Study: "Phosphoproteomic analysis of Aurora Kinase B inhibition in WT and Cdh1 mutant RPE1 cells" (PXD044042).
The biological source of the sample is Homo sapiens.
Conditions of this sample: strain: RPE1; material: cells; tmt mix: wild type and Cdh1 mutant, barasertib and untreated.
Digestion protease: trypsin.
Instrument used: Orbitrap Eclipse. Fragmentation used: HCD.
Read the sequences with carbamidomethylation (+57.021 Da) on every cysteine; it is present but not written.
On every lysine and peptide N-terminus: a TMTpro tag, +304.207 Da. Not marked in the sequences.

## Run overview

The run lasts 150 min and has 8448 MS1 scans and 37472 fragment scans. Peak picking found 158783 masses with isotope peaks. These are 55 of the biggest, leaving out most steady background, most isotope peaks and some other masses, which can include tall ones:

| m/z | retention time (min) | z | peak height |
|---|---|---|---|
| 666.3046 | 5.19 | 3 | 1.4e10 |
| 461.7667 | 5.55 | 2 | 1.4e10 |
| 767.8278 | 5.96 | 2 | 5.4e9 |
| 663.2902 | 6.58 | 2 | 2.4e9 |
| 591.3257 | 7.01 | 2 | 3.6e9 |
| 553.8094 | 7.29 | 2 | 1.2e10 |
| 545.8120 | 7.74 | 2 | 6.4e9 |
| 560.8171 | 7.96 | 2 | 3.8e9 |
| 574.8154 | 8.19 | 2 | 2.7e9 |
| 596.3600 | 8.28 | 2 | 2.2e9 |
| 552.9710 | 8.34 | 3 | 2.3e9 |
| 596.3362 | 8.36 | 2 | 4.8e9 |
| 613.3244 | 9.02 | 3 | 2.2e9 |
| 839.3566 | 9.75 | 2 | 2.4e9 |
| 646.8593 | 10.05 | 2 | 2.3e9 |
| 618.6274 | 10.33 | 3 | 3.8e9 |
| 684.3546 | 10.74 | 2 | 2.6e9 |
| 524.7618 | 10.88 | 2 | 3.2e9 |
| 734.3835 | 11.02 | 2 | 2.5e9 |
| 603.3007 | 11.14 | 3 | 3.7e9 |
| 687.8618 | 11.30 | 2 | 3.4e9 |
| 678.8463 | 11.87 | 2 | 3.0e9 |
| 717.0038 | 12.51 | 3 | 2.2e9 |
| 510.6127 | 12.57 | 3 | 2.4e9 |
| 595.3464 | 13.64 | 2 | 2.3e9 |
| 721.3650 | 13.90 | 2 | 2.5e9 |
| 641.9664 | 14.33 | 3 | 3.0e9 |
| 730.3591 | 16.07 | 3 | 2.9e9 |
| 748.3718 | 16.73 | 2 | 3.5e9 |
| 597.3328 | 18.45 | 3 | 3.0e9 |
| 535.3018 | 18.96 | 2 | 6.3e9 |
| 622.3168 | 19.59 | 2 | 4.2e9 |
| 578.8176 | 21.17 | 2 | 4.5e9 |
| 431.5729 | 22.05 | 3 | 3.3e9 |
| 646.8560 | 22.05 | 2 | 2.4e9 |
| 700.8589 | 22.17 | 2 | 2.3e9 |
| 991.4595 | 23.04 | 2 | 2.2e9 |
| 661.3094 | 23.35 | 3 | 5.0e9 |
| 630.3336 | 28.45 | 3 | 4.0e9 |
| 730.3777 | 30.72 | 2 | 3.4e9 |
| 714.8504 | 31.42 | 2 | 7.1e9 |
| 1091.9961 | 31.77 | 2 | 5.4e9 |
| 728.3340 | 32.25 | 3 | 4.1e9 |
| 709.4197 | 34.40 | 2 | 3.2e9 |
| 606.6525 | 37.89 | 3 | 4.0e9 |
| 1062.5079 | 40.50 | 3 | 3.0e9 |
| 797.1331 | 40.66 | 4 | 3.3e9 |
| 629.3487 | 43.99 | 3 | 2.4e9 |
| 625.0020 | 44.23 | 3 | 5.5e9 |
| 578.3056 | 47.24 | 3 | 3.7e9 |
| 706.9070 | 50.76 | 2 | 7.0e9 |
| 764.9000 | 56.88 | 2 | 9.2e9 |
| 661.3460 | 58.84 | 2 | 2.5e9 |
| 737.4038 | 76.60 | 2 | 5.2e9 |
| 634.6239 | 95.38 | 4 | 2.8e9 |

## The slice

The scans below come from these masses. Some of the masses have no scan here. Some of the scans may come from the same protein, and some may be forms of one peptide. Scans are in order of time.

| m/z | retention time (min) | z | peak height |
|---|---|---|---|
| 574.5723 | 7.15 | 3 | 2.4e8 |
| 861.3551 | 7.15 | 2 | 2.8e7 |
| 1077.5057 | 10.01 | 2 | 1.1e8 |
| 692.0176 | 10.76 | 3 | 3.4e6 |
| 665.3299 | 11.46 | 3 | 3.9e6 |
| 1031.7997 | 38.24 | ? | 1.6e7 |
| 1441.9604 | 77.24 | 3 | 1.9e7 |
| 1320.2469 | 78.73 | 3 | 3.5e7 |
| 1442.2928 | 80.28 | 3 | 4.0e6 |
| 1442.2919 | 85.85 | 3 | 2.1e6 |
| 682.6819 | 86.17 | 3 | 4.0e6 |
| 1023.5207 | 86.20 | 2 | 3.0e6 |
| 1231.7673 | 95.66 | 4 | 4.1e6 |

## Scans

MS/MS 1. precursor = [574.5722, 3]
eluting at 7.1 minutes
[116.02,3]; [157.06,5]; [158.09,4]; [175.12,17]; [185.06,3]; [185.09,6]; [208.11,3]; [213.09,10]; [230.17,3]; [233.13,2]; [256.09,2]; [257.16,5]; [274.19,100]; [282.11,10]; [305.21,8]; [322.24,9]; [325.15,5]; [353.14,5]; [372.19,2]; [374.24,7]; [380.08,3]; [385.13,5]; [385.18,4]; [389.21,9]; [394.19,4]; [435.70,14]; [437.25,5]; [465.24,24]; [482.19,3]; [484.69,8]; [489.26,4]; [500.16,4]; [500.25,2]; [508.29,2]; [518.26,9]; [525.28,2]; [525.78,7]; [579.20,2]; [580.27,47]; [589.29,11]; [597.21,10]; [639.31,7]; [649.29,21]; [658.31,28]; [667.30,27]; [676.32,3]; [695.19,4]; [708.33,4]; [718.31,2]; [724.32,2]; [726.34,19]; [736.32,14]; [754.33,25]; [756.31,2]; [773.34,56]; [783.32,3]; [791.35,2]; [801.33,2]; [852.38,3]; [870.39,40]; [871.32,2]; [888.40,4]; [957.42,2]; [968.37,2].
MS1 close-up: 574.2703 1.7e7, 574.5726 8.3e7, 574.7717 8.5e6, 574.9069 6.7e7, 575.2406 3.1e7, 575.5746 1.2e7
Peak identities: 175.12 is y1 | 274.19 is y2 | 389.21 is y3 | 518.26 is y4 | 589.29 is y5 | 871.32 is y7 | 968.37 is y8 | 484.69 is y8^2 | 465.24 is b1 | 580.27 is b2 | 667.30 is b3 | 754.33 is b4 | 158.09 is y1-NH3 | 257.16 is y2-NH3 | 372.19 is y3-NH3 | 500.25 is y4-H2O | 658.31 is y6-H3PO4 | 773.34 is y7-H3PO4 | 870.39 is y8-H3PO4 | 435.70 is y8-H3PO4^2 | 957.42 is y9-H3PO4 | 649.29 is b3-H2O | 736.32 is b4-H2O | 437.25 is a1 | 639.31 is a3 | 726.34 is a4 | 185.09 is int(SP) | 213.09 is int(PD) | 380.08 is int(PDS[Phospho]) | 695.19 is int(PDS[Phospho]AED) | 305.21 is tag ion
Peptide call: CDSSPDS[Phospho]AEDVR 99%

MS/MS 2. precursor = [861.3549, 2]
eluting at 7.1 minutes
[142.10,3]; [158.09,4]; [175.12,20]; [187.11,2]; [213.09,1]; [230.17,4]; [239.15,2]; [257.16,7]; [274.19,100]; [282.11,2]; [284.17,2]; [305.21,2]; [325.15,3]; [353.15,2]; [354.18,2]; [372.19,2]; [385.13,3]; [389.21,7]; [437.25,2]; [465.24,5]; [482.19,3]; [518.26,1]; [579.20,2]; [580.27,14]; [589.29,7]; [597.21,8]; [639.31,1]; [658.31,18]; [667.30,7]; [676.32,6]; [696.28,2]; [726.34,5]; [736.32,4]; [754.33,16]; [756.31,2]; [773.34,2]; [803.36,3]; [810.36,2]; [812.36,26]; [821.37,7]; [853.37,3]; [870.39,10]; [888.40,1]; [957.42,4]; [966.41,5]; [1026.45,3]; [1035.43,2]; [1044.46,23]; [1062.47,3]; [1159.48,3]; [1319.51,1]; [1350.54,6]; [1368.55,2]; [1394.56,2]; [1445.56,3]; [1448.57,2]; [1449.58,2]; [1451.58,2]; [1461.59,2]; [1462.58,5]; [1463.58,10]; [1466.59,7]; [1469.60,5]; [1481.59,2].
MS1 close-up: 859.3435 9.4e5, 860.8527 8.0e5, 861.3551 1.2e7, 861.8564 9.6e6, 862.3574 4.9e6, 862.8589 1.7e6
Same neutral mass as scan 1, in a different charge state and at about the same time. Recurring here: that scan's b2, b3, b4, y1, y2, y3, y4 and y5.
Peak identities: 175.12 is y1 | 274.19 is y2 | 389.21 is y3 | 518.26 is y4 | 589.29 is y5 | 465.24 is b1 | 580.27 is b2 | 667.30 is b3 | 754.33 is b4 | 966.41 is b6 | 158.09 is y1-NH3 | 257.16 is y2-NH3 | 372.19 is y3-NH3 | 658.31 is y6-H3PO4 | 773.34 is y7-H3PO4 | 870.39 is y8-H3PO4 | 957.42 is y9-H3PO4 | 1044.46 is y10-H3PO4 | 1159.48 is y11-H3PO4 | 736.32 is b4-H2O | 1035.43 is b7-H3PO4 | 1350.54 is b10-H3PO4 | 437.25 is a1 | 639.31 is a3 | 726.34 is a4 | 812.36 is parent-H3PO4^2 | 213.09 is int(PD) | 305.21 is tag ion
Peptide call: CDSSPDS[Phospho]AEDVR 98%

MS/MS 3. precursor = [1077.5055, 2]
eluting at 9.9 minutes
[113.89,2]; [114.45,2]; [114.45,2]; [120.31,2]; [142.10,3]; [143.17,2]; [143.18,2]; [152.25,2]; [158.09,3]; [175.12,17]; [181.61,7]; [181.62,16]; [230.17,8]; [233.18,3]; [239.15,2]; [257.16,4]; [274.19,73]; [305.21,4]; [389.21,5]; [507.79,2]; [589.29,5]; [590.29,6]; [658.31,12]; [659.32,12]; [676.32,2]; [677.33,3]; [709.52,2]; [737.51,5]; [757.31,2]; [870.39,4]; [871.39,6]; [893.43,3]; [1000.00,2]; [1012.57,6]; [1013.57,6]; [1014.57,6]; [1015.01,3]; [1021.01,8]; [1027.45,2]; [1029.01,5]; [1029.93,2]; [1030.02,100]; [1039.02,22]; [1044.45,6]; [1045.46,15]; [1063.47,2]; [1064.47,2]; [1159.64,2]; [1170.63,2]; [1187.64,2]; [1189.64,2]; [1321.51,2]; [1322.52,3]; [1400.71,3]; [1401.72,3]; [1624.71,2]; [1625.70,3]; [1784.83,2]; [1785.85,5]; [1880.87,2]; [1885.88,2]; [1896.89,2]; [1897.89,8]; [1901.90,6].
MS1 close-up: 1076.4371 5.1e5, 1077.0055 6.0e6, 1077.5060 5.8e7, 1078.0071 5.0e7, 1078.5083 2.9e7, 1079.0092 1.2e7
Against scan 2, the neutral mass is about 432.30 Da heavier. Recurring here: that scan's y1, y2, y3 and y5. Moved by the same mass: scan 2's b2 to 1012.57 (b3 here).
Peak identities: 175.12 is y1 | 274.19 is y2 | 389.21 is y3 | 589.29 is y5 | 737.51 is b1 | 1012.57 is b3 | 158.09 is y1-NH3 | 257.16 is y2-NH3 | 658.31 is y6-H3PO4 | 870.39 is y8-H3PO4 | 1044.45 is y10-H3PO4 | 709.52 is a1 | 305.21 is tag ion | 1013.57 is b3 iso1 | 1014.57 is b3 iso2
Peptide call: KCDSSPDS[Phospho]AEDVR 50%; or KCDSS[Phospho]PDSAEDVR 30%; or KCDS[Phospho]SPDSAEDVR 15%
Localization is not certain.

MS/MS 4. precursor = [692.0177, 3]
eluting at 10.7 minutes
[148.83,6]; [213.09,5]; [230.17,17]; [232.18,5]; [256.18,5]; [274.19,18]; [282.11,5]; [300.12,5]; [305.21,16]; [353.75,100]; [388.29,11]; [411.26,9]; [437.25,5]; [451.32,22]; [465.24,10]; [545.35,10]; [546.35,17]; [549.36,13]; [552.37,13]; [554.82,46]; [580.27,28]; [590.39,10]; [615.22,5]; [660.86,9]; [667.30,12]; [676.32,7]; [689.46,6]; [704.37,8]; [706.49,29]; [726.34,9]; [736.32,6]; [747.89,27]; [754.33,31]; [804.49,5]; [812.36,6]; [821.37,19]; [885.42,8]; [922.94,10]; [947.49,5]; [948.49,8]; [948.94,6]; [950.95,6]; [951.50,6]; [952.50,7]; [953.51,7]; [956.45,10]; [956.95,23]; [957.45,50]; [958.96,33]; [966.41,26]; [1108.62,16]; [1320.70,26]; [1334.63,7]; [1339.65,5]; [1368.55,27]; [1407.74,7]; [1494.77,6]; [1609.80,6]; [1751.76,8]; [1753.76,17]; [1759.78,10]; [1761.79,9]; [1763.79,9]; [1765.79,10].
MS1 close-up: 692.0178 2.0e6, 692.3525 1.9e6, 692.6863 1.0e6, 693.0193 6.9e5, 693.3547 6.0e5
Relative to scan 2, this peptide measures about 352.34 Da heavier. Recurring here: scan 2's b1, b2, b3, b4 and b6.
Peak identities: 451.32 is y1 | 706.49 is y3 | 353.75 is y3^2 | 411.26 is y4^2 | 1108.62 is y7 | 554.82 is y7^2 | 1320.70 is y9 | 660.86 is y9^2 | 1407.74 is y10 | 704.37 is y10^2 | 1494.77 is y11 | 747.89 is y11^2 | 1609.80 is y12 | 465.24 is b1 | 580.27 is b2 | 667.30 is b3 | 754.33 is b4 | 966.41 is b6 | 1368.55 is b10 | 812.36 is b12^2 | 590.39 is y2-NH3 | 689.46 is y3-NH3 | 804.49 is y4-NH3 | 736.32 is b4-H2O | 437.25 is a1 | 726.34 is a4 | 213.09 is int(PD) | 256.18 is int(VR) | 282.11 is int(SPD-H2O) | 300.12 is int(SPD) | 615.22 is int(PDSAED) | 305.21 is tag ion
Peptide call: CDSSPDSAEDVRK 99%

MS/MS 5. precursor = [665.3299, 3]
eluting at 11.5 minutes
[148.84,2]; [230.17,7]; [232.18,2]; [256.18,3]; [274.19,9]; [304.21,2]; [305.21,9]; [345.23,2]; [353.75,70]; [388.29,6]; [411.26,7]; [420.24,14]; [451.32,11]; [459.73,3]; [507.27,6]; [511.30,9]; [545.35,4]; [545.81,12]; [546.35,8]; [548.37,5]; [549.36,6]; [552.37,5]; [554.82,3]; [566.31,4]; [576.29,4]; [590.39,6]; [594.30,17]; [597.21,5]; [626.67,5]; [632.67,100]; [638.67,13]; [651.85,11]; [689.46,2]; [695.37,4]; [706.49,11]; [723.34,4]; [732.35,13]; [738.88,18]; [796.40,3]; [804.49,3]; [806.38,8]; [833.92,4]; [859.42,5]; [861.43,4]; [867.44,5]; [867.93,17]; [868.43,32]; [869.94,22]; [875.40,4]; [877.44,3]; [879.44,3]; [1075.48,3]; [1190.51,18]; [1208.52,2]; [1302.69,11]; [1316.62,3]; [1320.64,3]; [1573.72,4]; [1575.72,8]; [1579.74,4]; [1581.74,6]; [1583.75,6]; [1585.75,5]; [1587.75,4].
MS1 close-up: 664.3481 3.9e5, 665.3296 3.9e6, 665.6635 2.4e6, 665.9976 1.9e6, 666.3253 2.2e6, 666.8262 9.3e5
Relative to scan 4, the neutral mass is about 80.06 Da lighter. Recurring here: scan 4's y1, y3, y3^2 and y4^2.
Peak identities: 451.32 is y1 | 304.21 is y2^2 | 706.49 is y3 | 353.75 is y3^2 | 411.26 is y4^2 | 511.30 is y6^2 | 420.24 is b1 | 507.27 is b2 | 594.30 is b3 | 806.38 is b5 | 590.39 is y2-NH3 | 689.46 is y3-NH3 | 345.23 is y3-NH3^2 | 804.49 is y4-NH3 | 545.81 is y7-H3PO4^2 | 1302.69 is y9-H3PO4 | 651.85 is y9-H3PO4^2 | 695.37 is y10-H3PO4^2 | 738.88 is y11-H3PO4^2 | 576.29 is b3-H2O | 875.40 is b6-H3PO4 | 1075.48 is b8-H3PO4 | 1190.51 is b9-H3PO4 | 723.34 is b11-H3PO4^2 | 566.31 is a3 | 632.67 is parent-H3PO4^3 | 256.18 is int(VR) | 305.21 is tag ion
Peptide call: DSSPDS[Phospho]AEDVRK 99%

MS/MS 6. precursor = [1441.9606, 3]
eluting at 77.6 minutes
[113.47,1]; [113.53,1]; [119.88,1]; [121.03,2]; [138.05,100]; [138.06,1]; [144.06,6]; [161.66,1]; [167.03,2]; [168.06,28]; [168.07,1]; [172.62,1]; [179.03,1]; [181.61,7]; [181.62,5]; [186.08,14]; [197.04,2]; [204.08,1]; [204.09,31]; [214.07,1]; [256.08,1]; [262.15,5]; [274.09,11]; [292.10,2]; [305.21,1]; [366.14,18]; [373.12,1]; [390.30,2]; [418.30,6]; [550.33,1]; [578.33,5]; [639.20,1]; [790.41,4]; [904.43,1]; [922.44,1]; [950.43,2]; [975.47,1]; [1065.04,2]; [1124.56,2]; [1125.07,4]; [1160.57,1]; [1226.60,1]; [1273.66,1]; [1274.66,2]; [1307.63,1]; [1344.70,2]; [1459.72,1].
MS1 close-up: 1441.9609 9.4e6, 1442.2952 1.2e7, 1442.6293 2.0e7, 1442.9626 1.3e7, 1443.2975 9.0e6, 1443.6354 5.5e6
Peak identities: none made
Peptide call: none found

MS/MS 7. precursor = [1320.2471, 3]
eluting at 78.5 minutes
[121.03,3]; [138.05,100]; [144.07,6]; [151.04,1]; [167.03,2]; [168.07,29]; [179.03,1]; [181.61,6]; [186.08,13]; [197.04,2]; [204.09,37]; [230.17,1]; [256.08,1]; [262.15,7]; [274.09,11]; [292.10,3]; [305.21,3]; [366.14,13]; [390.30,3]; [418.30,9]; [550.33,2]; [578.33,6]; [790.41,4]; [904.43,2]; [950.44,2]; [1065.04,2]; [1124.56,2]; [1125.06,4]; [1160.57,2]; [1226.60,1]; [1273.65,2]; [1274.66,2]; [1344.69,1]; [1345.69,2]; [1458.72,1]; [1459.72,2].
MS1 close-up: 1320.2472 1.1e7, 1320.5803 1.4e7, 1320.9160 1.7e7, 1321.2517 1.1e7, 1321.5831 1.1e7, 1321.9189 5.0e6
Peak identities: none made
Peptide call: no reliable match

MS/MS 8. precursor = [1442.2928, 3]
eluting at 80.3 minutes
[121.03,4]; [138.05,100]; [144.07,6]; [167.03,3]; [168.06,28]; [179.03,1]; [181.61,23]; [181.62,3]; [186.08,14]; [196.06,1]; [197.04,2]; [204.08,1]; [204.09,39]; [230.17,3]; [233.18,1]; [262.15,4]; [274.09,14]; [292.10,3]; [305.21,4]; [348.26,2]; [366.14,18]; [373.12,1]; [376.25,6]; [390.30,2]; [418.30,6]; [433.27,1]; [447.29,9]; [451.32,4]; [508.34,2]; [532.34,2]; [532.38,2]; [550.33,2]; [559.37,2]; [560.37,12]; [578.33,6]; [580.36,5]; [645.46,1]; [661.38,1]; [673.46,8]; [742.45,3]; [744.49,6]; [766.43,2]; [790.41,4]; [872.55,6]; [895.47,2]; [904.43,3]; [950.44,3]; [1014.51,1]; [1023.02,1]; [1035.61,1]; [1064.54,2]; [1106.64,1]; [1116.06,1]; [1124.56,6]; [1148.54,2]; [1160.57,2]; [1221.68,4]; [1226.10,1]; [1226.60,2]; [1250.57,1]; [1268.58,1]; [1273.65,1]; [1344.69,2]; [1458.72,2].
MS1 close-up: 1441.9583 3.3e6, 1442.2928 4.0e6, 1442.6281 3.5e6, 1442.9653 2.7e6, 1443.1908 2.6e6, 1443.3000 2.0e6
Peak identities: 262.15 is y2 | 418.30 is b1 | 578.33 is b2 | 790.41 is b4 | 950.44 is b5 | 1160.57 is b7 | 1273.65 is b8 | 1344.69 is b9 | 390.30 is a1 | 550.33 is a2 | 138.05 is HexNAc fragment | 144.07 is HexNAc fragment | 168.06 is HexNAc-2H2O | 186.08 is HexNAc-H2O | 204.09 is HexNAc | 274.09 is NeuAc-H2O | 292.10 is NeuAc | 366.14 is HexHexNAc | 1023.02 is Y0^2 | 1124.56 is Y1^2 | 1226.10 is Y2^2 | 373.12 is int(CPD) | 305.21 is tag ion | 1226.60 is Y2^2 iso1
Peptide call: LCPDCPLLAPLN[Glycan:HexNAc5Hex6NeuAc1]DSR picked at isotope +1 90%

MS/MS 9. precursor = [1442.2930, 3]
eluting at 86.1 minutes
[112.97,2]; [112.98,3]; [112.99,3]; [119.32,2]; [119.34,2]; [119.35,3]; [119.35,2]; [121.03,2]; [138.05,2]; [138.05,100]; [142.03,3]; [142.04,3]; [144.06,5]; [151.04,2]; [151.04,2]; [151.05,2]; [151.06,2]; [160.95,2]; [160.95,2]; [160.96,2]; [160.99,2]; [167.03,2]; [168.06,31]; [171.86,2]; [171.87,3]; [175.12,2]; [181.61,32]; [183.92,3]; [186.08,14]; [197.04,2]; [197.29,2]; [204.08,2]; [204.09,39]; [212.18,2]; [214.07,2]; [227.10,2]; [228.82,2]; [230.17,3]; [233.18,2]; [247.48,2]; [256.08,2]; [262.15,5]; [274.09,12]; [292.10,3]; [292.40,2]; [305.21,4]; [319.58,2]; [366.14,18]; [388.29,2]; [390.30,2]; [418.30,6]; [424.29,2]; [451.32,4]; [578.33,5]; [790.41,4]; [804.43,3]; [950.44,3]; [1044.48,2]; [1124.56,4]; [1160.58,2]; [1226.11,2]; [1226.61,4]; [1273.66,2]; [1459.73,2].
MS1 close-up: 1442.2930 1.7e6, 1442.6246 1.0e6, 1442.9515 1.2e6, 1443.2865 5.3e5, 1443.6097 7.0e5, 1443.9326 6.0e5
Peak identities: 175.12 is y1 | 262.15 is y2 | 418.30 is b1 | 578.33 is b2 | 790.41 is b4 | 950.44 is b5 | 1160.58 is b7 | 1273.66 is b8 | 390.30 is a1 | 138.05 is HexNAc fragment | 144.06 is HexNAc fragment | 168.06 is HexNAc-2H2O | 186.08 is HexNAc-H2O | 204.09 is HexNAc | 274.09 is NeuAc-H2O | 292.10 is NeuAc | 366.14 is HexHexNAc | 1124.56 is Y1^2 | 1226.11 is Y2^2 | 305.21 is tag ion | 1226.61 is Y2^2 iso1
Peptide call: LCPDCPLLAPLN[Glycan:HexNAc5Hex6NeuAc1]DSR picked at isotope +1 90%

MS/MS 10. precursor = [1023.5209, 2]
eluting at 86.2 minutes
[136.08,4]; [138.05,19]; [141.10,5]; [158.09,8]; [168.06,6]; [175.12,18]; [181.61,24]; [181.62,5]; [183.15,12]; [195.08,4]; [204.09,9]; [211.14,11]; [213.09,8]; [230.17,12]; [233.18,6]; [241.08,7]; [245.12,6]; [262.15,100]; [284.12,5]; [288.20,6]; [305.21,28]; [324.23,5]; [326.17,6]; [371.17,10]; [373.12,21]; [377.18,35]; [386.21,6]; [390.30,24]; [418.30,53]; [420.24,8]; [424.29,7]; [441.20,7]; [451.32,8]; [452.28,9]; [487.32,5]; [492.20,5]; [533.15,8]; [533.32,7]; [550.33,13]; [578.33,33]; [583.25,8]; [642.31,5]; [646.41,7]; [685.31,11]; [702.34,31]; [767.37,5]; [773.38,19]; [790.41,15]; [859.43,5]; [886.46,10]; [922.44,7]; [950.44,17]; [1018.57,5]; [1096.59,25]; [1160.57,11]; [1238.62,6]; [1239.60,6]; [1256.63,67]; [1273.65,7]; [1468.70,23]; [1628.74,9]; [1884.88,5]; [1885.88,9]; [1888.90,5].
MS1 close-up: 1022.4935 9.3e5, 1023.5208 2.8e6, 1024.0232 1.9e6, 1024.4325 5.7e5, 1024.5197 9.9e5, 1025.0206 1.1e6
Peak identities: 175.12 is y1 | 262.15 is y2 | 377.18 is y3 | 492.20 is y4 | 702.34 is y6 | 773.38 is y7 | 886.46 is y8 | 1096.59 is y10 | 1256.63 is y11 | 1468.70 is y13 | 1628.74 is y14 | 418.30 is b1 | 578.33 is b2 | 790.41 is b4 | 950.44 is b5 | 1160.57 is b7 | 1273.65 is b8 | 158.09 is y1-NH3 | 245.12 is y2-NH3 | 685.31 is y6-NH3 | 1238.62 is y11-H2O | 1239.60 is y11-NH3 | 390.30 is a1 | 550.33 is a2 | 922.44 is a5 | 183.15 is int(PL-CO) | 211.14 is int(PL) | 213.09 is int(PD) | 324.23 is int(PLL) | 326.17 is int(PLN[Deamidated]) | 371.17 is int(CPL) | 373.12 is int(CPD) | 441.20 is int(PLN[Deamidated]D) | 533.15 is int(CPDC) | 583.25 is int(PDCPL) | 305.21 is tag ion
Peptide call: LCPDCPLLAPLN[Deamidated]DSR 99%

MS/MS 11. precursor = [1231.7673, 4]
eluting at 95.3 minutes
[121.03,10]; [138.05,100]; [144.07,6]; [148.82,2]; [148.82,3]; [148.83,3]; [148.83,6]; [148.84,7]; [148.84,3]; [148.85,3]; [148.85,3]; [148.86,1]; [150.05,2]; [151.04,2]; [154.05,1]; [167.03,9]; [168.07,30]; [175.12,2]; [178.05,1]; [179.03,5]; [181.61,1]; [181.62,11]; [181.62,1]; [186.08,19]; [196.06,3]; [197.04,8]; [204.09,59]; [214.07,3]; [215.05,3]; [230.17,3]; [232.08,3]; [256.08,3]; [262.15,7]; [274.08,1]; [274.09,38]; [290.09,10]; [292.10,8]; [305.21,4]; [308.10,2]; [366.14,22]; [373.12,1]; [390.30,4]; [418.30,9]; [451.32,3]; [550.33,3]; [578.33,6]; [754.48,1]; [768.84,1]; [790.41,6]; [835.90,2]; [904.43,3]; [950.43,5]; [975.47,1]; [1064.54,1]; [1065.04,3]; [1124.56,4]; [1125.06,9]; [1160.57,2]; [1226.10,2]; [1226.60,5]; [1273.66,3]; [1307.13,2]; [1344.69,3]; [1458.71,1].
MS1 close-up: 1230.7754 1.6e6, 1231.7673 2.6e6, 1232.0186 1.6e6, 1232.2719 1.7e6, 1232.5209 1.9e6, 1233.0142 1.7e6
Peak identities: 175.12 is y1 | 262.15 is y2 | 418.30 is b1 | 578.33 is b2 | 790.41 is b4 | 950.43 is b5 | 1160.57 is b7 | 1273.66 is b8 | 1344.69 is b9 | 390.30 is a1 | 550.33 is a2 | 138.05 is HexNAc fragment | 144.07 is HexNAc fragment | 168.07 is HexNAc-2H2O | 186.08 is HexNAc-H2O | 204.09 is HexNAc | 274.09 is NeuAc-H2O | 290.09 is NeuGc-H2O | 292.10 is NeuAc | 308.10 is NeuGc | 366.14 is HexHexNAc | 1124.56 is Y1^2 | 1226.10 is Y2^2 | 1307.13 is Y3^2 | 373.12 is int(CPD) | 305.21 is tag ion | 1125.06 is Y1^2 iso1 | 1226.60 is Y2^2 iso1
Peptide call: LCPDCPLLAPLN[Glycan:HexNAc5Hex6NeuAc2NeuGc1]DSR picked at isotope +2 90%

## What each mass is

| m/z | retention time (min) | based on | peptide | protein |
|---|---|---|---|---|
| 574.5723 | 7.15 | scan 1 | CDSSPDS[Phospho]AEDVR | AHSG of Bos taurus, a contaminant |
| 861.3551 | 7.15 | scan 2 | CDSSPDS[Phospho]AEDVR | AHSG of Bos taurus, a contaminant |
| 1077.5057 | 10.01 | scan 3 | KCDSSPDS[Phospho]AEDVR (site uncertain) | AHSG of Bos taurus, a contaminant |
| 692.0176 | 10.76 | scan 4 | CDSSPDSAEDVRK | AHSG of Bos taurus, a contaminant |
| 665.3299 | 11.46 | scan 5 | DSSPDS[Phospho]AEDVRK | AHSG of Bos taurus, a contaminant |
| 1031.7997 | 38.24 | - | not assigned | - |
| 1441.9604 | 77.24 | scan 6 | not assigned | - |
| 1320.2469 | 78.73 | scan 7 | not assigned | - |
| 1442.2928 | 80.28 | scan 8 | LCPDCPLLAPLN[Glycan:HexNAc5Hex6NeuAc1]DSR picked at isotope +1 | AHSG of Bos taurus, a contaminant |
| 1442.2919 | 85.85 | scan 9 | LCPDCPLLAPLN[Glycan:HexNAc5Hex6NeuAc1]DSR picked at isotope +1 | AHSG of Bos taurus, a contaminant |
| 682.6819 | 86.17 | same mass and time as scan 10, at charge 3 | LCPDCPLLAPLN[Deamidated]DSR | AHSG of Bos taurus, a contaminant |
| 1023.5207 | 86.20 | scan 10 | LCPDCPLLAPLN[Deamidated]DSR | AHSG of Bos taurus, a contaminant |
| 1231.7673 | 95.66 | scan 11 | LCPDCPLLAPLN[Glycan:HexNAc5Hex6NeuAc2NeuGc1]DSR picked at isotope +2 | AHSG of Bos taurus, a contaminant |

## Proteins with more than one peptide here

- Scans 1, 2, 3, 4, 5, 8, 9, 10 and 11: 5 peptides of Alpha-2-HS-glycoprotein (AHSG, P12763, Bos taurus), a common contaminant. These scans cover residues 131-159 of its 359 residues.